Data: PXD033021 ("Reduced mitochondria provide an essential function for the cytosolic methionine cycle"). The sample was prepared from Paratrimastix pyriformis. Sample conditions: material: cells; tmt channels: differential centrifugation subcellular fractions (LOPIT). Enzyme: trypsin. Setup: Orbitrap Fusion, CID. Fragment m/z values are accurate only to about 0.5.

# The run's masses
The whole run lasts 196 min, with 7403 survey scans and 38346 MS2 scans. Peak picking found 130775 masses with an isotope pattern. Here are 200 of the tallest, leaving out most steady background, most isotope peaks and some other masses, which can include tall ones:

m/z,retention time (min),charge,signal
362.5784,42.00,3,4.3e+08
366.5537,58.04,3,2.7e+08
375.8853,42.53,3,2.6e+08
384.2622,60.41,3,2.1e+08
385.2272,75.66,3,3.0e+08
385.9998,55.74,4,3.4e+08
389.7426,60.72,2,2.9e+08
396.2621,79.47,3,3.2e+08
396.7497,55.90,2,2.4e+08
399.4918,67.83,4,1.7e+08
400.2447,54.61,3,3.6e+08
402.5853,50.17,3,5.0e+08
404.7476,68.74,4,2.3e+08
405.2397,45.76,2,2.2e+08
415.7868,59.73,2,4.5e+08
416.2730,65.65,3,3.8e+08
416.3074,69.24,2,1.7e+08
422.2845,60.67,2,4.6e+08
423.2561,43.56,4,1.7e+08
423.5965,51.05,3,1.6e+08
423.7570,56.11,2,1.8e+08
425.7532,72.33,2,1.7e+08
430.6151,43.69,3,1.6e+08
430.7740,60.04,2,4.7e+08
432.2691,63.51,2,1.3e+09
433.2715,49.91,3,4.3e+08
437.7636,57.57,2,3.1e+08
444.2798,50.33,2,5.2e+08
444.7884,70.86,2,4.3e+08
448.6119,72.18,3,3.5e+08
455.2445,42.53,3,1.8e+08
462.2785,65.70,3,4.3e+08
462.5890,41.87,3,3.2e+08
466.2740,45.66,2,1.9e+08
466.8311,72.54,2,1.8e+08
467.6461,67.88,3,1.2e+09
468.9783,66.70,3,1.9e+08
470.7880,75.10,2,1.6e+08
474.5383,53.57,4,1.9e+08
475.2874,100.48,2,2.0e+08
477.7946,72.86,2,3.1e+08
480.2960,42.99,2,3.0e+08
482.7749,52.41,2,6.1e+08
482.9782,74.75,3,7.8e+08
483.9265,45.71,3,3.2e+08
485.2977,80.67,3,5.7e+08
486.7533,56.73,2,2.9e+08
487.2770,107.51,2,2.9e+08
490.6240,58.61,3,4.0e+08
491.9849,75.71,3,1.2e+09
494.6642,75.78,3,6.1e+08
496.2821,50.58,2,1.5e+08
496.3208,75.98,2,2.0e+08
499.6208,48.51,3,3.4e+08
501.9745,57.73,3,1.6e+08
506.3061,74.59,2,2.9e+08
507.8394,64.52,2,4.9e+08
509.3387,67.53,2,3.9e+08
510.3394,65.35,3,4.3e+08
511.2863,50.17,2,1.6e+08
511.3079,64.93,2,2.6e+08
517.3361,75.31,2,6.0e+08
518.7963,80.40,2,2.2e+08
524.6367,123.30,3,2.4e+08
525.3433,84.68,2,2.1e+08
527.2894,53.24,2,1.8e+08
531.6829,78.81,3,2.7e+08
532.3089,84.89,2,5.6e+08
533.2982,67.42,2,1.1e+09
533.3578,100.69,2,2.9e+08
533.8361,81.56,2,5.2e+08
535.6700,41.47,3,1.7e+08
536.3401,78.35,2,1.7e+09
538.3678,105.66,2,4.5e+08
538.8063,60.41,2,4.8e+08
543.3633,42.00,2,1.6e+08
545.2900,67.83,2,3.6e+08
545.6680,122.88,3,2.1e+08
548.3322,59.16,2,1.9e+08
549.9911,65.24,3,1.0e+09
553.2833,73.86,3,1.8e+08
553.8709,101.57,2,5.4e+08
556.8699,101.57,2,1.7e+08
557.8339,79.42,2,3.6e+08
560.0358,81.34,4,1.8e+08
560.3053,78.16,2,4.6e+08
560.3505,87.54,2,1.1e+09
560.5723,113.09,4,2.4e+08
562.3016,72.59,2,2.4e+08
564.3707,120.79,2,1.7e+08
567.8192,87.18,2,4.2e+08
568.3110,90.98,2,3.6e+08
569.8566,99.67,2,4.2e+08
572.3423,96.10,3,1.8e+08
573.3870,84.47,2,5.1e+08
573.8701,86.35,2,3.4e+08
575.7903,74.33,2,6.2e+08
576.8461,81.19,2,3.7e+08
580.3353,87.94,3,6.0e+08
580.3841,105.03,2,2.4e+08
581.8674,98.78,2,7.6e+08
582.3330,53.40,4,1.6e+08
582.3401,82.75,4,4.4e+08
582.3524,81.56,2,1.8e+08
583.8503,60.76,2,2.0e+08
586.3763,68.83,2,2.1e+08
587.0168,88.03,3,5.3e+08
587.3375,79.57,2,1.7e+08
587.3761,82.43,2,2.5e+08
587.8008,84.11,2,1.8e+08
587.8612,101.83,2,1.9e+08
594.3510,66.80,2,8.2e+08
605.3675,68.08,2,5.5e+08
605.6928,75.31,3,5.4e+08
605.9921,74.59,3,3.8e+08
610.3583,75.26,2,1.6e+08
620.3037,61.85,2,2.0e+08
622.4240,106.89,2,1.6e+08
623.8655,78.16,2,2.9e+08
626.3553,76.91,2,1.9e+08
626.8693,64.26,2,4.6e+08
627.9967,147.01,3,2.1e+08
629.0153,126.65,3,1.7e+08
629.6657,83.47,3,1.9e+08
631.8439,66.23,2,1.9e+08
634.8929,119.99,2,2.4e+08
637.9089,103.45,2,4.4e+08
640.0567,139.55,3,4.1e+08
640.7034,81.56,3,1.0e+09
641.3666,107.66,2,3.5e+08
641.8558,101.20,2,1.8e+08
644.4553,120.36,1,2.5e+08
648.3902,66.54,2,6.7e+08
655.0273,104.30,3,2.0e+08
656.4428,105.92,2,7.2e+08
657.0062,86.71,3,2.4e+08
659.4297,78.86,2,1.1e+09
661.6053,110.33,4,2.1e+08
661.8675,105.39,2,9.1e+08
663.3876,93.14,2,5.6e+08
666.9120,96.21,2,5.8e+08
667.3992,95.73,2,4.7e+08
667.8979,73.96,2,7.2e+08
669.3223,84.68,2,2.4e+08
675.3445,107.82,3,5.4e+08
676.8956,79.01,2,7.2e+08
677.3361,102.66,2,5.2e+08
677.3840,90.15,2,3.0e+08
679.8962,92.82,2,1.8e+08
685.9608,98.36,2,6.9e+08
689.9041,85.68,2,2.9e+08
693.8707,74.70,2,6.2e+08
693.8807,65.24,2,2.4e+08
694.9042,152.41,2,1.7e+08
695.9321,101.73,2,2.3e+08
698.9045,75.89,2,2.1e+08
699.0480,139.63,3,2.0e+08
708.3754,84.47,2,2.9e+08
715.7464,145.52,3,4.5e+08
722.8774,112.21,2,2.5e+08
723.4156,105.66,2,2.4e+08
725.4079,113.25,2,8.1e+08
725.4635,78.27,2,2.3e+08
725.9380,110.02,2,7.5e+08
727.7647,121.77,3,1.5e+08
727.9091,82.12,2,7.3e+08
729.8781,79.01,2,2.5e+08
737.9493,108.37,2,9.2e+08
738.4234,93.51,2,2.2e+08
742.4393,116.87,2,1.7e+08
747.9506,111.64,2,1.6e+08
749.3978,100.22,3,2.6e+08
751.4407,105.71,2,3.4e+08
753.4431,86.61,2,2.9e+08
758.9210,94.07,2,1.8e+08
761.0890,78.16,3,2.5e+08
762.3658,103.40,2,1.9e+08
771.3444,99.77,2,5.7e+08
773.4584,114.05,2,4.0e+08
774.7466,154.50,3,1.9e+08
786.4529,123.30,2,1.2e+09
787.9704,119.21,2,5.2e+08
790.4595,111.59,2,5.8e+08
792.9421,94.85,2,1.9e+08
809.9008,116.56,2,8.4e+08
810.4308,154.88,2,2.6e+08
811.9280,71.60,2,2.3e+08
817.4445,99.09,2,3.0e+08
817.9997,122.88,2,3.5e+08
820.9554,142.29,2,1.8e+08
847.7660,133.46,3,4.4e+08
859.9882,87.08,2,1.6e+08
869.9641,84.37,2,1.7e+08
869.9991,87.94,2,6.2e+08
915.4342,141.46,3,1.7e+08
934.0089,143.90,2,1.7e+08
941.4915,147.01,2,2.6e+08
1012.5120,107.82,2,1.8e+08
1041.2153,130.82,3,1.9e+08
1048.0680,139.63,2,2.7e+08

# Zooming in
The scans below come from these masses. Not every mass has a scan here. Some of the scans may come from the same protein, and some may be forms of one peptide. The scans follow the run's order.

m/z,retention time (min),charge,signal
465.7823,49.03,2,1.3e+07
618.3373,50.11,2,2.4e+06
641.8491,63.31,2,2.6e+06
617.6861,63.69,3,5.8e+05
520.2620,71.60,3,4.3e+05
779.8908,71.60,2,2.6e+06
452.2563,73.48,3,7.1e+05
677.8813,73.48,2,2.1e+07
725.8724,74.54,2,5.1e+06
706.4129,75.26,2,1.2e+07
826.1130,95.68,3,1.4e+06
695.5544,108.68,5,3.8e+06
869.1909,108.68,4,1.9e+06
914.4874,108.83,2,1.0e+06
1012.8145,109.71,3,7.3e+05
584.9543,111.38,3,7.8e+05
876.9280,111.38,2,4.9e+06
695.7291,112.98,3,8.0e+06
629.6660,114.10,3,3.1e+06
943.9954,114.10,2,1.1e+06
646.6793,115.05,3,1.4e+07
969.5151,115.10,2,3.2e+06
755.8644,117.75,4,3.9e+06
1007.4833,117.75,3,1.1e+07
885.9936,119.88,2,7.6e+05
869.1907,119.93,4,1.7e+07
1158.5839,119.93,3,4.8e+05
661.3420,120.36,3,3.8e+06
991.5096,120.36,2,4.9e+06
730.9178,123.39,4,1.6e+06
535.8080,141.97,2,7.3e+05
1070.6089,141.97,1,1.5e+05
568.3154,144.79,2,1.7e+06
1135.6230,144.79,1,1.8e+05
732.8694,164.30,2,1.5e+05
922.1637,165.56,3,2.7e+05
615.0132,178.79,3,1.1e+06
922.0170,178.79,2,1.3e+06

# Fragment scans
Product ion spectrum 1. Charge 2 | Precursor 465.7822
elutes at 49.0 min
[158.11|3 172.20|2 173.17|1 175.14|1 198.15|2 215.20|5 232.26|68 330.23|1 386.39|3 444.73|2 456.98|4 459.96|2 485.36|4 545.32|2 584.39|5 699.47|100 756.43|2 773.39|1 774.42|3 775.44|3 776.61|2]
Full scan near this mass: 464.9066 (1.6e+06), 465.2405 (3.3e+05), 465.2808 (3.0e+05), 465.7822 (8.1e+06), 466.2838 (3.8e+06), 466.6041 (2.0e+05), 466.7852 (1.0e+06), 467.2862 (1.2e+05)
Peak annotations: 175.14 is y1, 232.26 is y2, 386.39 is b2, 485.36 is b3, 584.39 is b4, 699.47 is b5, 756.43 is b6, 158.11 is y1-17, 456.98 is parent-18^2
Best match: (+229.16)-GVVVDGR, probability 99%

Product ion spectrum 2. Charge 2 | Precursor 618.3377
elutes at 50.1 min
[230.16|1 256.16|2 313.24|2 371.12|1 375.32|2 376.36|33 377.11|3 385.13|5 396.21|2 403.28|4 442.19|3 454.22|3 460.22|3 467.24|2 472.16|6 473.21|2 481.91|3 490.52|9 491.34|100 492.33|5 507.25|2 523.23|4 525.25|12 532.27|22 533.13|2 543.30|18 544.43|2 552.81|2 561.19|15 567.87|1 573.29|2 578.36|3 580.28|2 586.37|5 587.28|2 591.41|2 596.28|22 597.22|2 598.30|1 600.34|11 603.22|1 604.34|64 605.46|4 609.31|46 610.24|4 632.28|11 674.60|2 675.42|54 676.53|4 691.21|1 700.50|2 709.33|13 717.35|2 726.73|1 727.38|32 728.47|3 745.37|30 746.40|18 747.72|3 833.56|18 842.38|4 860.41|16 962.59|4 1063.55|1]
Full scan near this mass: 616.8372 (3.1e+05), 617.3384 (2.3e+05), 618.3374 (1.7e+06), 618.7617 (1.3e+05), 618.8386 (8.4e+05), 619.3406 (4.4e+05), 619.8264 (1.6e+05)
Peak annotations: 376.36 is y1, 491.34 is y2, 604.34 is y3, 675.42 is y4, 833.56 is y6, 962.59 is y7, 481.91 is y7^2, 532.27 is y8^2, 403.28 is b4, 561.19 is b6, 632.28 is b7, 745.37 is b8, 860.41 is b9, 586.37 is y3-18, 256.16 is b3-18, 385.13 is b4-18, 472.16 is b5-18, 543.30 is b6-18, 727.38 is b8-18, 842.38 is b9-18, 717.35 is a8, 609.31 is parent-18^2, 492.33 is y2 M+1, 544.43 is b6-18 M+1, 605.46 is y3 M+1, 676.53 is y4 M+1
Best match: TATESAALDK(+229.16), probability 99%

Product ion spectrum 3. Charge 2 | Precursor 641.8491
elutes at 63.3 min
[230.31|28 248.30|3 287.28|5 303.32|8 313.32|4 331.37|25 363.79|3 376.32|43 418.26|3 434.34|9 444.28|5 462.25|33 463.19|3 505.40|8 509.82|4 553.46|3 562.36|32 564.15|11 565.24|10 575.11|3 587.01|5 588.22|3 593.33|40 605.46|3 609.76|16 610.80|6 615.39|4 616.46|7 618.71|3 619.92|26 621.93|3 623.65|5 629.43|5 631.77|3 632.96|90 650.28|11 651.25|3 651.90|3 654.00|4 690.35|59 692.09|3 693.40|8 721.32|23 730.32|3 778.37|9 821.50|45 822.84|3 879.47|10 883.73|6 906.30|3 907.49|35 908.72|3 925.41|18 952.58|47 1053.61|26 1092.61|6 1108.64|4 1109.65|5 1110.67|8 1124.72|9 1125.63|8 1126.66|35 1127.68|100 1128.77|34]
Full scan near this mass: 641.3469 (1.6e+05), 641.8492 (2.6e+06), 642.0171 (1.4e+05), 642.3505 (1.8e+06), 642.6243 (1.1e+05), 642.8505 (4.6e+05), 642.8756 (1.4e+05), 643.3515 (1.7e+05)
Peak annotations: 376.32 is y1, 505.40 is y2, 562.36 is y3, 690.35 is y5, 821.50 is y6, 952.58 is y7, 331.37 is b1, 462.25 is b2, 593.33 is b3, 650.28 is b4, 721.32 is b5, 778.37 is b6, 907.49 is b7, 615.39 is y4-18, 616.46 is y4-17, 444.28 is b2-18, 303.32 is a1, 434.34 is a2, 693.40 is a5, 879.47 is a7, 632.96 is parent-18^2, 463.19 is b2 M+1, 651.25 is b4 M+1
Best match: (+229.16)-TMMGAGEK(+229.16), probability 99%

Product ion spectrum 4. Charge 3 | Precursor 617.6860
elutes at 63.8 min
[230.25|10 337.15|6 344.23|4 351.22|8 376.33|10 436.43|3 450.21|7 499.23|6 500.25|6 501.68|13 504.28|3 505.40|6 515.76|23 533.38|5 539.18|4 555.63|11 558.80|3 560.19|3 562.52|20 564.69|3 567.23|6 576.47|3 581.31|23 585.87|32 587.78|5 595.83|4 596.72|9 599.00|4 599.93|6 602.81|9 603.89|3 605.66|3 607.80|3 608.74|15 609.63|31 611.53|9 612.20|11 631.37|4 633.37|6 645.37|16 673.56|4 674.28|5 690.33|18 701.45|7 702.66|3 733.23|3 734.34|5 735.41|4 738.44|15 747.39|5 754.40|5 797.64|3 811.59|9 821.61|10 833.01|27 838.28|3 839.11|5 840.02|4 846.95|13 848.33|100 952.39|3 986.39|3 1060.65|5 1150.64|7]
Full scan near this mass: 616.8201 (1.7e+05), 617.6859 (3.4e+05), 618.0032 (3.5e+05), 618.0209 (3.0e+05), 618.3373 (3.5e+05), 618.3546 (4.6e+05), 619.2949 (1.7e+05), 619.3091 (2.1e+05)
Against scan 3, the neutral mass is about 568.35 Da heavier. Shared peaks include that scan's y1, y2, y3, y5, y6 and y7.
Peak annotations: 376.33 is y1, 505.40 is y2, 562.52 is y3, 633.37 is y4, 690.33 is y5, 821.61 is y6, 952.39 is y7, 1150.64 is y9, 754.40 is y10^2, 344.23 is b1, 701.45 is b2, 515.76 is b5^2, 581.31 is b6^2, 609.63 is b7^2, 645.37 is b8^2, 738.44 is b10^2
Best match: (+229.16)-NK(+229.16)PTMMGAGEK(+229.16), probability 99%

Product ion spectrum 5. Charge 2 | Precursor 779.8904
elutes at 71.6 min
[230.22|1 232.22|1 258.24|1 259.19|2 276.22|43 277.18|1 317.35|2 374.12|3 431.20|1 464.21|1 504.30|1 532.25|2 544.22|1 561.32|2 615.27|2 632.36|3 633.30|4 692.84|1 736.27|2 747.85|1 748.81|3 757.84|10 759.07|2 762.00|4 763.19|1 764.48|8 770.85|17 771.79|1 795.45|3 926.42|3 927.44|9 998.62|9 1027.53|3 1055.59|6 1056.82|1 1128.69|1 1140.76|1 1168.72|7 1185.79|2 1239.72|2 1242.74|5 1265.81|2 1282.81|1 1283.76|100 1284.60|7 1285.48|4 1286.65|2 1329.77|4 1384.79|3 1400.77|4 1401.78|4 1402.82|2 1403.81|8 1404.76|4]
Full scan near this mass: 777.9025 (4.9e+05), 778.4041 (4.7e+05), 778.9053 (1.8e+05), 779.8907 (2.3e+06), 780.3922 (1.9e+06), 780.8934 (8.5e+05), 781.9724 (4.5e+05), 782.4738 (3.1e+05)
Peak annotations: 276.22 is y2, 632.36 is y6, 795.45 is y7, 926.42 is y8, 1242.74 is y12, 532.25 is b4, 633.30 is b5, 764.48 is b6, 927.44 is b7, 998.62 is b8, 1055.59 is b9, 1168.72 is b10, 1283.76 is b11, 1384.79 is b12, 1265.81 is b11-18, 770.85 is parent-18^2, 1284.60 is b11 M+1
Best match: (+229.16)-SGGTTMYAGIDTR, probability 99%

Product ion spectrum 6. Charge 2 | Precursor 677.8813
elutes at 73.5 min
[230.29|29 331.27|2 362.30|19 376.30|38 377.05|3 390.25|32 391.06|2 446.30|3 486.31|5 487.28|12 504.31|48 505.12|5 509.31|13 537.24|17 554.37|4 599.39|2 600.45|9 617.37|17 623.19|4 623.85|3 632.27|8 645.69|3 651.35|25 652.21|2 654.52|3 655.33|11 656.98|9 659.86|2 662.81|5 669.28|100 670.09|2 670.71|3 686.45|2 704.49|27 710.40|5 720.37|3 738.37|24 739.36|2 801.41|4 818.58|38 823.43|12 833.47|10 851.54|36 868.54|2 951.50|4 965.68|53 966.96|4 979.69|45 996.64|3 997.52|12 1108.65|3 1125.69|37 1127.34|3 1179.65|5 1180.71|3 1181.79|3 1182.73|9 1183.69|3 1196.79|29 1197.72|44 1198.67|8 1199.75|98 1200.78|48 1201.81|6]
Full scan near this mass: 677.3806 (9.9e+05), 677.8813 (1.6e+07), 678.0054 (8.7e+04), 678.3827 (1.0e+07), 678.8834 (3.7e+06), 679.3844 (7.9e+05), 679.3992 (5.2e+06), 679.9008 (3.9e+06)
Peak annotations: 376.30 is y1, 504.31 is y2, 617.37 is y3, 704.49 is y4, 818.58 is y5, 965.68 is y6, 390.25 is b1, 537.24 is b2, 651.35 is b3, 738.37 is b4, 851.54 is b5, 979.69 is b6, 486.31 is y2-18, 487.28 is y2-17, 599.39 is y3-18, 600.45 is y3-17, 686.45 is y4-18, 801.41 is y5-17, 720.37 is b4-18, 833.47 is b5-18, 362.30 is a1, 509.31 is a2, 710.40 is a4, 823.43 is a5, 951.50 is a6, 669.28 is parent-18^2, 391.06 is b1 M+1, 505.12 is y2 M+1, 652.21 is b3 M+1, 739.36 is b4 M+1
Best match: (+229.16)-C(+57.02)FNSIQK(+229.16), probability 99%

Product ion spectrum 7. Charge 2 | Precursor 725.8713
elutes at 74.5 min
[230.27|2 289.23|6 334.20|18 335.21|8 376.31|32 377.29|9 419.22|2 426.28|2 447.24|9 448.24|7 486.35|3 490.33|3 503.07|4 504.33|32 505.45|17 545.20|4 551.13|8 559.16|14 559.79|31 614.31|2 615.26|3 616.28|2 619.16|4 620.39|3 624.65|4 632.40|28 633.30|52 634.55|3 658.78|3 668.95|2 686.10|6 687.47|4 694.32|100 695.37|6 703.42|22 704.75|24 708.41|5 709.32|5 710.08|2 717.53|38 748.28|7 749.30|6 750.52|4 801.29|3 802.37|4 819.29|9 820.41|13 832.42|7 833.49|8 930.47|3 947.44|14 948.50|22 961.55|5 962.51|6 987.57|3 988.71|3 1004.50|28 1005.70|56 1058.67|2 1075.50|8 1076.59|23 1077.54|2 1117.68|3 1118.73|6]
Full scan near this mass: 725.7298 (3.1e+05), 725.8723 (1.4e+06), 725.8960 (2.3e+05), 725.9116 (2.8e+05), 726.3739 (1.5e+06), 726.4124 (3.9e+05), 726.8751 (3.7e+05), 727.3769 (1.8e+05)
Peak annotations: 376.31 is y1, 504.33 is y2, 632.40 is y3, 703.42 is y4, 832.42 is y5, 1004.50 is y7, 1117.68 is y8, 559.79 is y8^2, 633.30 is y9^2, 334.20 is b3, 447.24 is b4, 619.16 is b6, 748.28 is b7, 819.29 is b8, 1075.50 is b10, 614.31 is y3-18, 987.57 is y7-17, 801.29 is b8-18, 419.22 is a4, 947.44 is b9 or y6, 377.29 is y1 M+1
Best match: DAFIGDEAQQK(+229.16), probability 99%

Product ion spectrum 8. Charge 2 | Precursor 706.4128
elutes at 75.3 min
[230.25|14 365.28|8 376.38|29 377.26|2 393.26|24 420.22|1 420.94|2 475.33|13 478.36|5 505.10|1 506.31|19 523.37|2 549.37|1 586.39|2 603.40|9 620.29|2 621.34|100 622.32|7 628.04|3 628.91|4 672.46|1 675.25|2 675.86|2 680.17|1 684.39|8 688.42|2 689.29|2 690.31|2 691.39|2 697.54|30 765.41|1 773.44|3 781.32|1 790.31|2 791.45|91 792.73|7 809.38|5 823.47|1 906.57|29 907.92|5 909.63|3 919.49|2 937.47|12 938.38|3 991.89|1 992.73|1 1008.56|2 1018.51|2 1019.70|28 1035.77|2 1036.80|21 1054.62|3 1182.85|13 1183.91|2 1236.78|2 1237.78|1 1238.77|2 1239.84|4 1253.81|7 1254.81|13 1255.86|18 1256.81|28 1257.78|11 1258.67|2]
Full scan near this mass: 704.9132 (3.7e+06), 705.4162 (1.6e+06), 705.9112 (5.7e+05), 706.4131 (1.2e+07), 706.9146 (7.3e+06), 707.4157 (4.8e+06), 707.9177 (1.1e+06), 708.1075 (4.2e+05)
Peak annotations: 376.38 is y1, 475.33 is y2, 603.40 is y3, 791.45 is y5, 906.57 is y6, 1019.70 is y7, 393.26 is b1, 506.31 is b2, 621.34 is b3, 809.38 is b5, 937.47 is b6, 773.44 is y5-18, 919.49 is b6-18, 365.28 is a1, 478.36 is a2, 1008.56 is a7, 697.54 is parent-18^2, 377.26 is y1 M+1, 622.32 is b3 M+1, 938.38 is b6 M+1
Best match: (+229.16)-YIDSTQVK(+229.16), probability 99%

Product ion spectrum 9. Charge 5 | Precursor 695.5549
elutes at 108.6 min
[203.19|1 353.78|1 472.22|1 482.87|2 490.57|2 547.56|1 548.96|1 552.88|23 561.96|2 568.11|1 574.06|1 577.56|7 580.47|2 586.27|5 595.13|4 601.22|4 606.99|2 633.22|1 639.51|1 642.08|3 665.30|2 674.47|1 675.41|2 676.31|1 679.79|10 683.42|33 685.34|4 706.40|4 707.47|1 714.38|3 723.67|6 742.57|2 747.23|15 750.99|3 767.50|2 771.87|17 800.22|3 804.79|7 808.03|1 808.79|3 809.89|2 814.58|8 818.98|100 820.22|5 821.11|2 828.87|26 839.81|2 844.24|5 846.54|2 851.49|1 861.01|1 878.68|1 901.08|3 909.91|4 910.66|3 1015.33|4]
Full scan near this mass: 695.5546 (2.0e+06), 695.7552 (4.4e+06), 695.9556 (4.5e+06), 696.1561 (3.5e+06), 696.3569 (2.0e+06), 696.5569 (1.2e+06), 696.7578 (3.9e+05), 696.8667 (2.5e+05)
Peak annotations: 706.40 is y6, 577.56 is y10^2, 642.08 is y11^2, 723.67 is y12^2, 828.87 is y14^2, 909.91 is b16^2, 901.08 is b16-18^2, 707.47 is y6 M+1
Best match: (+229.16)-TTGMVMDSGDGVTHTVPIYEGYNLPHAILR, probability 90%

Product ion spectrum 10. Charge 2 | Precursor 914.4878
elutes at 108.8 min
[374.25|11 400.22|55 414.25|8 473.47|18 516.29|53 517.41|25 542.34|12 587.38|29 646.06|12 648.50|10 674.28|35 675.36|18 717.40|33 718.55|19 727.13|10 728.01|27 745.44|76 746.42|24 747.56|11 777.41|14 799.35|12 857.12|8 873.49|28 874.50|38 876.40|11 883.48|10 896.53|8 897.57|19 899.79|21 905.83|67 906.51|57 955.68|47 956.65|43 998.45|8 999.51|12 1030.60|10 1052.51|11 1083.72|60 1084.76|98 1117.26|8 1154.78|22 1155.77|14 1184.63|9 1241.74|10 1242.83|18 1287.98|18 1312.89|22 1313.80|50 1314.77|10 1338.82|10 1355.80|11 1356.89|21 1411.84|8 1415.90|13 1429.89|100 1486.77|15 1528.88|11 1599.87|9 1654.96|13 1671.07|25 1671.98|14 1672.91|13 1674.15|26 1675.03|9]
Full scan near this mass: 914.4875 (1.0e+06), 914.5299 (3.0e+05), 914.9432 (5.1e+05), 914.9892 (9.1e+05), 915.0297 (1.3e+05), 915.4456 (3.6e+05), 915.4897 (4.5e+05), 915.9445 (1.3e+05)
Peak annotations: 516.29 is y4, 873.49 is y7, 1083.72 is y9, 542.34 is y9^2, 1154.78 is y10, 1241.74 is y11, 1355.80 is y12, 728.01 is y13^2, 374.25 is b2, 473.47 is b3, 587.38 is b4, 674.28 is b5, 745.44 is b6, 955.68 is b8, 1052.51 is b9, 1312.89 is b11, 717.40 is a6, 905.83 is parent-18^2, 675.36 is b5 M+1, 746.42 is b6 M+1, 1155.77 is y10 M+1
Best match: (+229.16)-GSVNSAPLPMEPIMR, probability 99%

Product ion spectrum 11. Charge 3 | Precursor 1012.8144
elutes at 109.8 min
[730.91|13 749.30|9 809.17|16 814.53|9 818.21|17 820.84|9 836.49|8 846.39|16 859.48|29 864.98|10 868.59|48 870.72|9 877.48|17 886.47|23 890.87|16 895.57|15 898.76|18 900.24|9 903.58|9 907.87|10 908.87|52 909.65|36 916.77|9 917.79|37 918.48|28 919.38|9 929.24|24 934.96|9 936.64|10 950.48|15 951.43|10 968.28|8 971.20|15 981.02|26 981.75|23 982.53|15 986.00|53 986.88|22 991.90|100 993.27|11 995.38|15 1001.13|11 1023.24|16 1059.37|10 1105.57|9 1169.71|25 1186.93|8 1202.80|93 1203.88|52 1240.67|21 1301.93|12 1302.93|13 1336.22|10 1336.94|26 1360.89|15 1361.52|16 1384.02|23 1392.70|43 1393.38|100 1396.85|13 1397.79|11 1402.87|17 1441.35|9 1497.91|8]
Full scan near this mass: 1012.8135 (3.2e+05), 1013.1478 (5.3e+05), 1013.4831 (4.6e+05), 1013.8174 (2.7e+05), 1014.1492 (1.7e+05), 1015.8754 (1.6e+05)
Peak annotations: 1105.57 is y9, 1202.80 is y10, 1301.93 is y11, 1402.87 is y12, 870.72 is y15^2, 981.75 is b7, 1240.67 is b10, 1396.85 is b12, 1497.91 is b13, 818.21 is b14^2, 868.59 is b15^2, 917.79 is b16^2, 1023.24 is b18^2, 1336.22 is b23^2, 1392.70 is b24^2, 1441.35 is b25^2, 1203.88 is y10 M+1, 1397.79 is b12 M+1
Best match: (+229.16)-TTGMVM(+15.99)DSGDGVTHTVPIYEGYNLPH, probability 55%; else (+229.16)-TTGM(+15.99)VMDSGDGVTHTVPIYEGYNLPH, probability 45%
Same sequence; the site is what is uncertain.

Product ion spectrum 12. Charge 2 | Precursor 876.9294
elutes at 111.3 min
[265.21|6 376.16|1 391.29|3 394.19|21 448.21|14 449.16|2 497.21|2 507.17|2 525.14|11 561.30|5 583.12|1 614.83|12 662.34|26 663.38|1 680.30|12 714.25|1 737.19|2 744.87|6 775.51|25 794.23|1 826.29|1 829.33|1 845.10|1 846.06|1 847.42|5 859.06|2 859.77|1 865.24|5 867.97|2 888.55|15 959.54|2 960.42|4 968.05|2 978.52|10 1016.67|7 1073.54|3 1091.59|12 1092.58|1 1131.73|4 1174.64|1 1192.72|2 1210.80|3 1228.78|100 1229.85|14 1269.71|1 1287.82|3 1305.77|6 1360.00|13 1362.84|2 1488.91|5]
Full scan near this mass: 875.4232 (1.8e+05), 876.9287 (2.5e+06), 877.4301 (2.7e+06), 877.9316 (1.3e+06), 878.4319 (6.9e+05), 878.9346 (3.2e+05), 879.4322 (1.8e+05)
Peak annotations: 391.29 is y3, 448.21 is y4, 561.30 is y5, 662.34 is y6, 775.51 is y7, 888.55 is y8, 1016.67 is y10, 1131.73 is y11, 1228.78 is y12, 614.83 is y12^2, 1360.00 is y13, 680.30 is y13^2, 1488.91 is y14, 744.87 is y14^2, 265.21 is b2, 394.19 is b3, 525.14 is b4, 865.24 is b8, 978.52 is b9, 1091.59 is b10, 1192.72 is b11, 1305.77 is b12, 1210.80 is y12-18, 507.17 is b4-18, 847.42 is b8-18, 960.42 is b9-18, 1073.54 is b10-18, 1174.64 is b11-18, 1287.82 is b12-18, 867.97 is parent-18^2, 449.16 is y4 M+1, 663.38 is y6 M+1, 1092.58 is b10 M+1, 1229.85 is y12 M+1
Best match: TYEMPDGAIITLGSER, probability 99%

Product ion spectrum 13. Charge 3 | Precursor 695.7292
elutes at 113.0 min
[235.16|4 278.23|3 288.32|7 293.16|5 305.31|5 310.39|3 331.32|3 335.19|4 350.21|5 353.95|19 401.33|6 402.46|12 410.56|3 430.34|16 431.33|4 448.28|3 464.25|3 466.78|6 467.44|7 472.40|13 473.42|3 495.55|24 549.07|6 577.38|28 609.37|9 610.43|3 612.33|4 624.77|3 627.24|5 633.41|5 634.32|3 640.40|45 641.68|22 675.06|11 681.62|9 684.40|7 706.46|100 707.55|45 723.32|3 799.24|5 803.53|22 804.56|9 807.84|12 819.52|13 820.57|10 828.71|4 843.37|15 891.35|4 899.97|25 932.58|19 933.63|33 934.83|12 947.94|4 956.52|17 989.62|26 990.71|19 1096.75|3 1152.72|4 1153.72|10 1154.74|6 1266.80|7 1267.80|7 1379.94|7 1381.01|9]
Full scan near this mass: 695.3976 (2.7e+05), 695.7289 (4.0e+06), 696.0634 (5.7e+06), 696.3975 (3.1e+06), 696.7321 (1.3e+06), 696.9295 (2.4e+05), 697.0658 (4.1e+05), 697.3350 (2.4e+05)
Against scan 9, this peptide measures about 1388.57 Da lighter. Shared peaks include scan 9's y6, y11^2 and y14^2.
Peak annotations: 288.32 is y2, 401.33 is y3, 472.40 is y4, 609.37 is y5, 305.31 is y5^2, 706.46 is y6, 353.95 is y6^2, 819.52 is y7, 410.56 is y7^2, 933.63 is y8, 467.44 is y8^2, 1096.75 is y9, 549.07 is y9^2, 1153.72 is y10, 641.68 is y11^2, 828.71 is y14^2, 331.32 is b1, 430.34 is b2, 640.40 is b4, 803.53 is b5, 932.58 is b6, 989.62 is b7, 495.55 is b7^2, 1152.72 is b8, 1266.80 is b9, 807.84 is b12^2, 843.37 is b13^2, 899.97 is b14^2, 956.52 is b15^2, 681.62 is b10-18^2, 402.46 is b5^2 or a2, 431.33 is b2 M+1, 473.42 is y4 M+1, 610.43 is y5 M+1, 707.55 is y6 M+1, 804.56 is b5 M+1, 934.83 is y8 M+1, 990.71 is b7 M+1, 1154.74 is y10 M+1, 1267.80 is b9 M+1
Best match: (+229.16)-TVPIYEGYNLPHAILR, probability 95%

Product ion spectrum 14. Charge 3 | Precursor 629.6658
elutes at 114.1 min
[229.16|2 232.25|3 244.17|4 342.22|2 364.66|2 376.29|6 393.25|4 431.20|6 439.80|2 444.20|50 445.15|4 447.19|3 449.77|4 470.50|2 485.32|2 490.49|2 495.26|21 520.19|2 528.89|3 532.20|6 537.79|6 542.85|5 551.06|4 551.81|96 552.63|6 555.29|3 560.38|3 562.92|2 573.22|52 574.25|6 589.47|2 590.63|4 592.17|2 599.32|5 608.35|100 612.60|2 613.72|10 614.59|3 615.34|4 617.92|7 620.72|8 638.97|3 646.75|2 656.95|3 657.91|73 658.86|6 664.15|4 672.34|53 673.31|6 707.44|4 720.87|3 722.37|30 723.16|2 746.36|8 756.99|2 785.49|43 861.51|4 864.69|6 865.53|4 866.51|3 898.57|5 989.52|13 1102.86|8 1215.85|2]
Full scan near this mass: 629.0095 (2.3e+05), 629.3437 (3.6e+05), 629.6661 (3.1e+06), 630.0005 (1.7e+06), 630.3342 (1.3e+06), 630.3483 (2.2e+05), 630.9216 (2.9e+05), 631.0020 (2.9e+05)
Peak annotations: 232.25 is y2, 444.20 is y4, 573.22 is y5, 672.34 is y6, 785.49 is y7, 393.25 is y7^2, 898.57 is y8, 449.77 is y8^2, 532.20 is b3, 746.36 is b5, 861.51 is b6, 989.52 is b7, 495.26 is b7^2, 551.81 is b8^2, 608.35 is b9^2, 657.91 is b10^2, 722.37 is b11^2, 555.29 is y5-18, 615.34 is b4-18, 445.15 is y4 M+1, 574.25 is y5 M+1, 673.31 is y6 M+1
Best match: (+229.16)-C(+57.02)AATLDQILVEPDGR, probability 99%

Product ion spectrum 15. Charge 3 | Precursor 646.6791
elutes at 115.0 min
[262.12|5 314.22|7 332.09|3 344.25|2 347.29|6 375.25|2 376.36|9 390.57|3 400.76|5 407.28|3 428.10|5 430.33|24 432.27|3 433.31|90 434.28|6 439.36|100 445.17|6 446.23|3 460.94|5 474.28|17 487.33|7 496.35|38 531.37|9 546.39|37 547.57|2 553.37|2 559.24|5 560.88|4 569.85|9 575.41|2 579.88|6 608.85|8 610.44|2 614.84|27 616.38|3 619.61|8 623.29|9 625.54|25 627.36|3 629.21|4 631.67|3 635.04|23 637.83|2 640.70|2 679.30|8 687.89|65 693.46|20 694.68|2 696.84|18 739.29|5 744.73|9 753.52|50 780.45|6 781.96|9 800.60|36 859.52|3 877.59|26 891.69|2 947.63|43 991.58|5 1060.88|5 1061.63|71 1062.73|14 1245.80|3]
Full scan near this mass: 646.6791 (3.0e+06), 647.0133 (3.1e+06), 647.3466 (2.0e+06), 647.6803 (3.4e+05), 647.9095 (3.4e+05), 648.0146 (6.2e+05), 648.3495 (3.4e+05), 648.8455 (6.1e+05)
Peak annotations: 376.36 is y1, 433.31 is y2, 546.39 is y3, 693.46 is y4, 347.29 is y4^2, 780.45 is y5, 877.59 is y6, 439.36 is y6^2, 991.58 is y7, 496.35 is y7^2, 569.85 is y8^2, 487.33 is b2, 616.38 is b3, 800.60 is b5, 947.63 is b6, 474.28 is b6^2, 1061.63 is b7, 531.37 is b7^2, 579.88 is b8^2, 1245.80 is b9, 623.29 is b9^2, 696.84 is b10^2, 753.52 is b11^2, 781.96 is b12^2, 859.52 is y6-18, 430.33 is y6-18^2, 560.88 is y8-18^2, 687.89 is b10-18^2, 744.73 is b11-18^2, 434.28 is y2 M+1, 547.57 is y3 M+1, 1062.73 is b7 M+1
Best match: (+229.16)-C(+57.02)PEALFNPSM(+15.99)IGK(+229.16), probability 99%

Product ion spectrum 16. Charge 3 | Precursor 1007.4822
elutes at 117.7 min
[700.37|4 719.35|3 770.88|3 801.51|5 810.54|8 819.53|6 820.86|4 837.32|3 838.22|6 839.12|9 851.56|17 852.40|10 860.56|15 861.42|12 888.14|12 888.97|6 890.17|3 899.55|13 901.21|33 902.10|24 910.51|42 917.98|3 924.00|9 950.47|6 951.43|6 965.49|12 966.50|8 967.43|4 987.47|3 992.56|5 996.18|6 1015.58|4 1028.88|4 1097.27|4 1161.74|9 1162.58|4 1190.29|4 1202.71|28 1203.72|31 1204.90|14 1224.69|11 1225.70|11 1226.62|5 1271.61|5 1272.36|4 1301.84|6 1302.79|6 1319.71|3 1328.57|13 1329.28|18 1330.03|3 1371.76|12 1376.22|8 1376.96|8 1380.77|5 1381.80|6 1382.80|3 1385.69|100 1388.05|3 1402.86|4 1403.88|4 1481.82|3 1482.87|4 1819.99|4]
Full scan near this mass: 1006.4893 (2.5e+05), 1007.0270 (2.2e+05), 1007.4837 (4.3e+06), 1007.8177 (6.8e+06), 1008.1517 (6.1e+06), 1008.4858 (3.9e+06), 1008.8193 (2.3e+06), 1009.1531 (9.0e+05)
Peak annotations: 700.37 is y6, 992.56 is y8, 1202.71 is y10, 1301.84 is y11, 1402.86 is y12, 1028.88 is y19^2, 719.35 is b5, 965.49 is b7, 1224.69 is b10, 1380.77 is b12, 1481.82 is b13, 860.56 is b15^2, 1328.57 is b23^2, 1385.69 is y12-17, 851.56 is b15-18^2, 901.21 is b16-18^2, 966.50 is b7 M+1, 1302.79 is y11 M+1, 1403.88 is y12 M+1, 1482.87 is b13 M+1
Best match: (+229.16)-TTGMVMDSGDGVTHTVPIYEGYNLPH, probability 90%

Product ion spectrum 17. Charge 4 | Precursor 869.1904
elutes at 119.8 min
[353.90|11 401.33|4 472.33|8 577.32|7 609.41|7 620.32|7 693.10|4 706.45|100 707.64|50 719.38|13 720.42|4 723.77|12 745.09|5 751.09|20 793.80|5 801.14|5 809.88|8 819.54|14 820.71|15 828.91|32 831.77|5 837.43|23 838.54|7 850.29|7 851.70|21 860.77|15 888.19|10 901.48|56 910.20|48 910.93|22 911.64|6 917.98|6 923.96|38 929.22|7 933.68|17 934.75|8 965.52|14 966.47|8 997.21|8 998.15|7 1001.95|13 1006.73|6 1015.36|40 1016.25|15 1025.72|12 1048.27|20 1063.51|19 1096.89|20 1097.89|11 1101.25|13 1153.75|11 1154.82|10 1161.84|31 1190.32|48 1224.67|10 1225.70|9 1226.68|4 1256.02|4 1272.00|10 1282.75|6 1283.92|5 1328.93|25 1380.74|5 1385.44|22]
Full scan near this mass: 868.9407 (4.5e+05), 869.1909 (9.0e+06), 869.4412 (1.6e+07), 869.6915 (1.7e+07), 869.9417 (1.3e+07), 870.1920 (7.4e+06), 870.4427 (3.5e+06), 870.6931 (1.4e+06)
The same neutral mass as scan 9, in a different charge state, but 11 min later. The peaks in common include that scan's b16^2, y6, y10^2 and y14^2.
Peak annotations: 401.33 is y3, 472.33 is y4, 609.41 is y5, 706.45 is y6, 353.90 is y6^2, 819.54 is y7, 933.68 is y8, 1153.75 is y10, 577.32 is y10^2, 1282.75 is y11, 828.91 is y14^2, 997.21 is y17^2, 751.09 is y20^3, 837.43 is y23^3, 620.32 is b4, 719.38 is b5, 965.52 is b7, 1224.67 is b10, 1380.74 is b12, 809.88 is b14^2, 860.77 is b15^2, 910.20 is b16^2, 1015.36 is b18^2, 851.70 is b15-18^2, 1096.89 is b19^2 or y19^2, 707.64 is y6 M+1, 720.42 is b5 M+1, 934.75 is y8 M+1, 966.47 is b7 M+1, 1154.82 is y10 M+1, 1225.70 is b10 M+1, 1283.92 is y11 M+1
Best match: (+229.16)-TTGMVMDSGDGVTHTVPIYEGYNLPHAILR, probability 99%

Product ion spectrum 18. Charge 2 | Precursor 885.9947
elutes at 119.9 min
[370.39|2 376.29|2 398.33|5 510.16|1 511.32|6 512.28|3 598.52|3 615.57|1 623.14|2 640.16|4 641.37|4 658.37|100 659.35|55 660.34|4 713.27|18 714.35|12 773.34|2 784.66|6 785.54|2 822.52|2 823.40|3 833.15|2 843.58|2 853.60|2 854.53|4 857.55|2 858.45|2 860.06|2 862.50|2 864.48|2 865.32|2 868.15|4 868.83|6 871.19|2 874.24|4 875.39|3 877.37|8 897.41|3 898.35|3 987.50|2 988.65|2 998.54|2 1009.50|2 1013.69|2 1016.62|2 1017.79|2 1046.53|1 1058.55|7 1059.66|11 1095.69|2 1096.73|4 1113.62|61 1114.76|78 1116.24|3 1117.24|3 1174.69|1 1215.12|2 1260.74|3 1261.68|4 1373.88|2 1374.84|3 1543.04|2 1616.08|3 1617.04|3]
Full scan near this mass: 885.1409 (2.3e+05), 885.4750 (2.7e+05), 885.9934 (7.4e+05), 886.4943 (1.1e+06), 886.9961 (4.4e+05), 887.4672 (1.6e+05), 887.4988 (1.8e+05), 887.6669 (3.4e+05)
Peak annotations: 658.37 is y6, 1058.55 is y10, 1260.74 is y12, 1373.88 is y13, 398.33 is b2, 511.32 is b3, 598.52 is b4, 713.27 is b5, 784.66 is b6, 897.41 is b7, 998.54 is b8, 1113.62 is b9, 857.55 is y8-17, 1095.69 is b9-18, 659.35 is y6 M+1, 785.54 is b6 M+1
Best match: (+229.16)-PALSDALTDPSVLSR, probability 99%

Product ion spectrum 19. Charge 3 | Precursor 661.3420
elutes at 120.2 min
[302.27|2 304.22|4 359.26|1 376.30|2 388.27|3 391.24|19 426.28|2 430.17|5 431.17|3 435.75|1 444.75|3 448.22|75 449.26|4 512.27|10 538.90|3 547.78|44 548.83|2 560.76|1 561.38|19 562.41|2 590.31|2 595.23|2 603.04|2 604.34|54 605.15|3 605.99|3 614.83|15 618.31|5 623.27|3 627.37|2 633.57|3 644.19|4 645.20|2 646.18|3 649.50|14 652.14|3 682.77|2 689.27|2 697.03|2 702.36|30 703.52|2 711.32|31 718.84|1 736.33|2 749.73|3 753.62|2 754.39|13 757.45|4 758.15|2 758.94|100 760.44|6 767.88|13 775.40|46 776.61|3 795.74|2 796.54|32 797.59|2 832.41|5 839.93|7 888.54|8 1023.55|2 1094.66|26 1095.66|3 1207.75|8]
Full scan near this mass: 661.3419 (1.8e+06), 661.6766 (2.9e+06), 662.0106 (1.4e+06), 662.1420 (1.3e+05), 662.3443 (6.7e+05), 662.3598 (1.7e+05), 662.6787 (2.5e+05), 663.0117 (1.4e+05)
Against scan 12, the neutral mass is about 229.16 Da heavier. Recurring here: that scan's y3, y4, y5, y7, y8 and y12^2. Moved by the same mass: scan 12's b3 to 623.27, b4 to 754.39, b8 to 1094.66, b9 to 1207.75.
Peak annotations: 304.22 is y2, 391.24 is y3, 448.22 is y4, 561.38 is y5, 775.40 is y7, 388.27 is y7^2, 888.54 is y8, 444.75 is y8^2, 614.83 is y12^2, 623.27 is b3, 754.39 is b4, 1023.55 is b7, 512.27 is b7^2, 1094.66 is b8, 547.78 is b8^2, 1207.75 is b9, 604.34 is b9^2, 711.32 is b11^2, 767.88 is b12^2, 796.54 is b13^2, 839.93 is b14^2, 430.17 is y4-18, 757.45 is y7-18, 538.90 is b8-18^2, 702.36 is b11-18^2, 758.94 is b12-18^2, 449.26 is y4 M+1, 562.41 is y5 M+1, 1095.66 is b8 M+1
Best match: (+229.16)-TYEMPDGAIITLGSER, probability 99%

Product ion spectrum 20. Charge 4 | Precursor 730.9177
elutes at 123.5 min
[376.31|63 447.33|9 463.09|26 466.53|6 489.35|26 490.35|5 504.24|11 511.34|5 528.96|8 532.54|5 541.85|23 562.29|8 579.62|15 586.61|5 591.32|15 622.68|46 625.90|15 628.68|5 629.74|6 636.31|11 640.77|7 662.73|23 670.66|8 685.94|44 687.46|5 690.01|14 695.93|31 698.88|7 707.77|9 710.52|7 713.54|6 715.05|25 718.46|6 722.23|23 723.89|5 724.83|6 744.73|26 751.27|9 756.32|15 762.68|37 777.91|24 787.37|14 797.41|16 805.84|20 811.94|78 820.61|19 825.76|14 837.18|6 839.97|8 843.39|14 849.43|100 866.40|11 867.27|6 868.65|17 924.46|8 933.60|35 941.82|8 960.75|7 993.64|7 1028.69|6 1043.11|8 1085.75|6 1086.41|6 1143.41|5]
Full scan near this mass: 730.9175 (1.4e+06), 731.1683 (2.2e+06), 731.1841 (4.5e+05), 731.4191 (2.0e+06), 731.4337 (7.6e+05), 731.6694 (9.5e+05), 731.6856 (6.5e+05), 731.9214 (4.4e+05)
Peak annotations: 376.31 is y1, 489.35 is y2, 636.31 is y3, 751.27 is y4, 866.40 is y5, 528.96 is y6^2, 960.75 is b4, 670.66 is b7^2, 698.88 is b8^2, 504.24 is b9^3, 811.94 is b10^2, 541.85 is b10^3, 868.65 is b11^2, 579.62 is b11^3, 622.68 is b12^3, 685.94 is b13^3, 1085.75 is b14^2, 1143.41 is b15^2, 762.68 is b15^3 or y10^2, 849.43 is b17^3 or y5-17, 490.35 is y2 M+1, 867.27 is y5 M+1
Best match: (+229.16)-LK(+229.16)YPIEHGIILEW(+3.99)DDM(+15.99)LK(+229.16), probability 90%

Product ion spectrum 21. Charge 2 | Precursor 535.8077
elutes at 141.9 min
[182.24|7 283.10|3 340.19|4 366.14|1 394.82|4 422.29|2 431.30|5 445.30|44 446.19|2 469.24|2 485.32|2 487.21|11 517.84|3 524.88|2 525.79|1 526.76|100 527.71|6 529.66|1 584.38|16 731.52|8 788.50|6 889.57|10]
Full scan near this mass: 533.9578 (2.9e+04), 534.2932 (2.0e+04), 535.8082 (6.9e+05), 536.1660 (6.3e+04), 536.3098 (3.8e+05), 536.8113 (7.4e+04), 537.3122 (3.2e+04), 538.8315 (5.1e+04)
Peak annotations: 182.24 is y1, 283.10 is y2, 340.19 is y3, 487.21 is y4, 485.32 is b3, 584.38 is b4, 731.52 is b5, 788.50 is b6, 889.57 is b7, 469.24 is y4-18, 526.76 is parent-18^2
Best match: (+229.16)-LAAVFGTY, probability 99%

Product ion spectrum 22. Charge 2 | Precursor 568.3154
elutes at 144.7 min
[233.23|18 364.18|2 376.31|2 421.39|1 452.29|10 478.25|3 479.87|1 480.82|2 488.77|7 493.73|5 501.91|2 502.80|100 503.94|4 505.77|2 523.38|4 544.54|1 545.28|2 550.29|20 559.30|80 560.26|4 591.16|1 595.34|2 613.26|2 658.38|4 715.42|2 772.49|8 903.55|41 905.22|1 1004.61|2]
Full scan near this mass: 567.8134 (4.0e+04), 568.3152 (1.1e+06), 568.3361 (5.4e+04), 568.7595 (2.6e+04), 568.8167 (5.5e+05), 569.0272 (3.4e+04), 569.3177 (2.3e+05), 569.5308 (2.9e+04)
Peak annotations: 233.23 is y2, 364.18 is y3, 478.25 is y5, 658.38 is b4, 715.42 is b5, 772.49 is b6, 903.55 is b7, 1004.61 is b8, 559.30 is parent-18^2
Best match: (+229.16)-SLDLGGMTL, probability 99%

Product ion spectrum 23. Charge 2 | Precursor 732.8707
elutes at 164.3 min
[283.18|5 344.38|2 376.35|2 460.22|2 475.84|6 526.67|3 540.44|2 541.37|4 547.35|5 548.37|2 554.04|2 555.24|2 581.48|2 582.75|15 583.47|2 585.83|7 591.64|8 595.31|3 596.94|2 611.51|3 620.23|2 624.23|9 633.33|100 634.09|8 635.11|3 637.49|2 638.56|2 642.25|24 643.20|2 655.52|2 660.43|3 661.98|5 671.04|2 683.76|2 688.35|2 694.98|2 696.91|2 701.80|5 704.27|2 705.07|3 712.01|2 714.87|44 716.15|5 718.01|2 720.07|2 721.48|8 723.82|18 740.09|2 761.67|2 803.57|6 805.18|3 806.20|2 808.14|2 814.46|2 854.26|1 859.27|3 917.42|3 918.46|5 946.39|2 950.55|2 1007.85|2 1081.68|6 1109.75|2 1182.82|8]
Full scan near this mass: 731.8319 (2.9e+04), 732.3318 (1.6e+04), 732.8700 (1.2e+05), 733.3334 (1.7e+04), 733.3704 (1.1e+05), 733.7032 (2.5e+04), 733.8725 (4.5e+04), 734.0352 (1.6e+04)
Peak annotations: 283.18 is y2, 803.57 is b5, 1081.68 is b7, 1182.82 is b8, 723.82 is parent-18^2
Best match: (+229.16)-VFDIVM(+15.99)MTTY, probability 70%; else (+229.16)-VFDIVMM(+15.99)TTY, probability 10%; else another sequence or form, probability 20%
Same sequence; the site is what is uncertain.

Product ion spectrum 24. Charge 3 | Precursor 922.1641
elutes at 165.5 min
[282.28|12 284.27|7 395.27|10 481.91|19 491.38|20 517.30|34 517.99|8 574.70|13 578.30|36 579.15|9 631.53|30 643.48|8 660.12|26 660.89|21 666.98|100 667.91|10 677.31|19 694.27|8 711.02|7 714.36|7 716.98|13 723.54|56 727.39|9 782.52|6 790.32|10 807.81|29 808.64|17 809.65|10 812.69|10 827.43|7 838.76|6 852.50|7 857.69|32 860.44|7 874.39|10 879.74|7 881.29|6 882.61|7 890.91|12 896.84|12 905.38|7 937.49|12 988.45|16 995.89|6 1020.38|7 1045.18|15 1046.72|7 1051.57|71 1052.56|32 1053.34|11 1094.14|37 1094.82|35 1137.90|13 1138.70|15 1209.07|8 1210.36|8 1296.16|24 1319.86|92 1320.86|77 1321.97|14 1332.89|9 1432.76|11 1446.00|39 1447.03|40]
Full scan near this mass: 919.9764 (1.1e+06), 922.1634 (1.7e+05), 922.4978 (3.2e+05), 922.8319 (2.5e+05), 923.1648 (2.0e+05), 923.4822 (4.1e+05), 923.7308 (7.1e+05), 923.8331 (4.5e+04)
Peak annotations: 491.38 is y4, 578.30 is y5, 677.31 is y6, 790.32 is y7, 937.49 is y8, 1319.86 is y12, 1432.76 is y13, 716.98 is y13^2, 857.69 is y16^2, 694.27 is b4, 879.74 is b6, 1051.57 is b8, 631.53 is b10^2, 1332.89 is b11, 666.98 is b11^2, 1446.00 is b12, 723.54 is b12^2, 807.81 is b14^2, 988.45 is b17^2, 1094.14 is b19^2, 1137.90 is b20^2, 1296.16 is b23^2, 714.36 is b12-18^2, 579.15 is y5 M+1, 1052.56 is b8 M+1, 1320.86 is y12 M+1, 1447.03 is b12 M+1
Best match: (+229.16)-FM(+15.99)VAGQTAPLAIPADVFLVSC(+57.02)GVR, probability 90%

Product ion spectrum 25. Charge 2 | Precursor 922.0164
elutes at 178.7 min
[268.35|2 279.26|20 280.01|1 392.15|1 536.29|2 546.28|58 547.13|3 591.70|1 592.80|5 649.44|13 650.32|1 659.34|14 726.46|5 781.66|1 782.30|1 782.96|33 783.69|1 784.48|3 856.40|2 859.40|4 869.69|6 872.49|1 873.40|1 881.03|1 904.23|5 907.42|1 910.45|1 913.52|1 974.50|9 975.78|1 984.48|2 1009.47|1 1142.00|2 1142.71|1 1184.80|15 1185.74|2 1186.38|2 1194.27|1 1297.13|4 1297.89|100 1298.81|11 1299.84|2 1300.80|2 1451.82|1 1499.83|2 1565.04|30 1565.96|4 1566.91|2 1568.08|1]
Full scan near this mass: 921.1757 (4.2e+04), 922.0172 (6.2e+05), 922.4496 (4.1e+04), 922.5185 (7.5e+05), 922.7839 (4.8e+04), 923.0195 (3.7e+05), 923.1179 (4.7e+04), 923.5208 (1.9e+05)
Peak annotations: 279.26 is y2, 546.28 is y5, 659.34 is y6, 869.69 is y8, 859.40 is b6, 974.50 is b7, 1184.80 is b9, 1297.89 is b10, 1565.04 is b13, 547.13 is y5 M+1, 1185.74 is b9 M+1, 1298.81 is b10 M+1, 1565.96 is b13 M+1
Best match: (+229.16)-ITLC(+57.02)AADPILPGLPY, probability 90%

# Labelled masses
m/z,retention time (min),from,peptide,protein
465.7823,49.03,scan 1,(+229.16)-GVVVDGR,Flavo-diiron protein FprA1 (A0ABQ8UF57)
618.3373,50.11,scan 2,TATESAALDK(+229.16),Actin 2 (A0ABQ8UGT6)
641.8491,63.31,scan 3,(+229.16)-TMMGAGEK(+229.16),Actin 2 (A0ABQ8UGT6)
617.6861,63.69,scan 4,(+229.16)-NK(+229.16)PTMMGAGEK(+229.16),Actin 2 (A0ABQ8UGT6)
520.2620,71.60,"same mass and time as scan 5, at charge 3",(+229.16)-SGGTTMYAGIDTR,Actin 2 (A0ABQ8UGT6)
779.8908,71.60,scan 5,(+229.16)-SGGTTMYAGIDTR,Actin 2 (A0ABQ8UGT6)
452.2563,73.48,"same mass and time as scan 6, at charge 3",(+229.16)-C(+57.02)FNSIQK(+229.16),Actin 2 (A0ABQ8UGT6)
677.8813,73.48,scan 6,(+229.16)-C(+57.02)FNSIQK(+229.16),Actin 2 (A0ABQ8UGT6)
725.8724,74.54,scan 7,DAFIGDEAQQK(+229.16),Actin 2 (A0ABQ8UGT6)
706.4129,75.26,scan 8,(+229.16)-YIDSTQVK(+229.16),Flavo-diiron protein FprA1 (A0ABQ8UF57)
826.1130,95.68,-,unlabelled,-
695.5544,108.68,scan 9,(+229.16)-TTGMVMDSGDGVTHTVPIYEGYNLPHAILR,Actin 2 (A0ABQ8UGT6)
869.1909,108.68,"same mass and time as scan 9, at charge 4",(+229.16)-TTGMVMDSGDGVTHTVPIYEGYNLPHAILR,Actin 2 (A0ABQ8UGT6)
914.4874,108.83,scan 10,(+229.16)-GSVNSAPLPMEPIMR,Flavo-diiron protein FprA1 (A0ABQ8UF57)
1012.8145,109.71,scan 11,(+229.16)-TTGMVM(+15.99)DSGDGVTHTVPIYEGYNLPH (site uncertain),Actin 2 (A0ABQ8UGT6)
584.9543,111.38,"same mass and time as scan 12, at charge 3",TYEMPDGAIITLGSER,Actin 2 (A0ABQ8UGT6)
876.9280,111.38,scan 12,TYEMPDGAIITLGSER,Actin 2 (A0ABQ8UGT6)
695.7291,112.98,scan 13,(+229.16)-TVPIYEGYNLPHAILR,Actin 2 (A0ABQ8UGT6)
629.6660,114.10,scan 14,(+229.16)-C(+57.02)AATLDQILVEPDGR,Flavo-diiron protein FprA1 (A0ABQ8UF57)
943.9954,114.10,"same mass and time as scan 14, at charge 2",(+229.16)-C(+57.02)AATLDQILVEPDGR,Flavo-diiron protein FprA1 (A0ABQ8UF57)
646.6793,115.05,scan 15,(+229.16)-C(+57.02)PEALFNPSM(+15.99)IGK(+229.16),Actin 2 (A0ABQ8UGT6)
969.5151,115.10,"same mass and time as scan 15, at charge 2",(+229.16)-C(+57.02)PEALFNPSM(+15.99)IGK(+229.16),Actin 2 (A0ABQ8UGT6)
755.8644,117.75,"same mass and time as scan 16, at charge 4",(+229.16)-TTGMVMDSGDGVTHTVPIYEGYNLPH,Actin 2 (A0ABQ8UGT6)
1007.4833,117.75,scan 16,(+229.16)-TTGMVMDSGDGVTHTVPIYEGYNLPH,Actin 2 (A0ABQ8UGT6)
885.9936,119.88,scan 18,(+229.16)-PALSDALTDPSVLSR,Flavo-diiron protein FprA1 (A0ABQ8UF57)
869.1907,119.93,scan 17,(+229.16)-TTGMVMDSGDGVTHTVPIYEGYNLPHAILR,Actin 2 (A0ABQ8UGT6)
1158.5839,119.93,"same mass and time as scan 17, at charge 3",(+229.16)-TTGMVMDSGDGVTHTVPIYEGYNLPHAILR,Actin 2 (A0ABQ8UGT6)
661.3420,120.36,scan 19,(+229.16)-TYEMPDGAIITLGSER,Actin 2 (A0ABQ8UGT6)
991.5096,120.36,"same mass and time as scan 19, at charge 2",(+229.16)-TYEMPDGAIITLGSER,Actin 2 (A0ABQ8UGT6)
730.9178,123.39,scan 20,(+229.16)-LK(+229.16)YPIEHGIILEW(+3.99)DDM(+15.99)LK(+229.16),Actin 2 (A0ABQ8UGT6)
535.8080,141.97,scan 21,(+229.16)-LAAVFGTY,Flavo-diiron protein FprA1 (A0ABQ8UF57)
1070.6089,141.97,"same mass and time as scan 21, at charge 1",(+229.16)-LAAVFGTY,Flavo-diiron protein FprA1 (A0ABQ8UF57)
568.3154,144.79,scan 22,(+229.16)-SLDLGGMTL,Flavo-diiron protein FprA1 (A0ABQ8UF57)
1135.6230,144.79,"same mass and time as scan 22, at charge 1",(+229.16)-SLDLGGMTL,Flavo-diiron protein FprA1 (A0ABQ8UF57)
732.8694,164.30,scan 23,(+229.16)-VFDIVM(+15.99)MTTY (uncertain),"Flavo-diiron protein FprA1 (A0ABQ8UF57), if the peptide is right"
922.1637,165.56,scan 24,(+229.16)-FM(+15.99)VAGQTAPLAIPADVFLVSC(+57.02)GVR,Flavo-diiron protein FprA1 (A0ABQ8UF57)
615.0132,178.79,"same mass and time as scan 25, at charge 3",(+229.16)-ITLC(+57.02)AADPILPGLPY,Flavo-diiron protein FprA1 (A0ABQ8UF57)
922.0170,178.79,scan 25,(+229.16)-ITLC(+57.02)AADPILPGLPY,Flavo-diiron protein FprA1 (A0ABQ8UF57)

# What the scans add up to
- Scans 1, 8, 10, 14, 18, 21, 22, 24 and 25: 9 peptides of Flavo-diiron protein FprA1 (PAPYR_9608, A0ABQ8UF57). These scans cover residues 139-147, 350-357, 565-572, 952-966, 969-983, 1036-1050, 1135-1149, 1155-1178 and 1194-1200 of its 1335 residues. Scan 23 may belong here too.
- Scans 2, 3, 4, 5, 6, 7, 9, 11, 12, 13, 15, 16, 17, 19 and 20: 12 peptides of Actin 2 (PAPYR_5869, A0ABQ8UGT6). These scans cover residues 127-148, 154-171, 235-264, 316-341, 344-356, 365-371 and 387-399 of its 462 residues.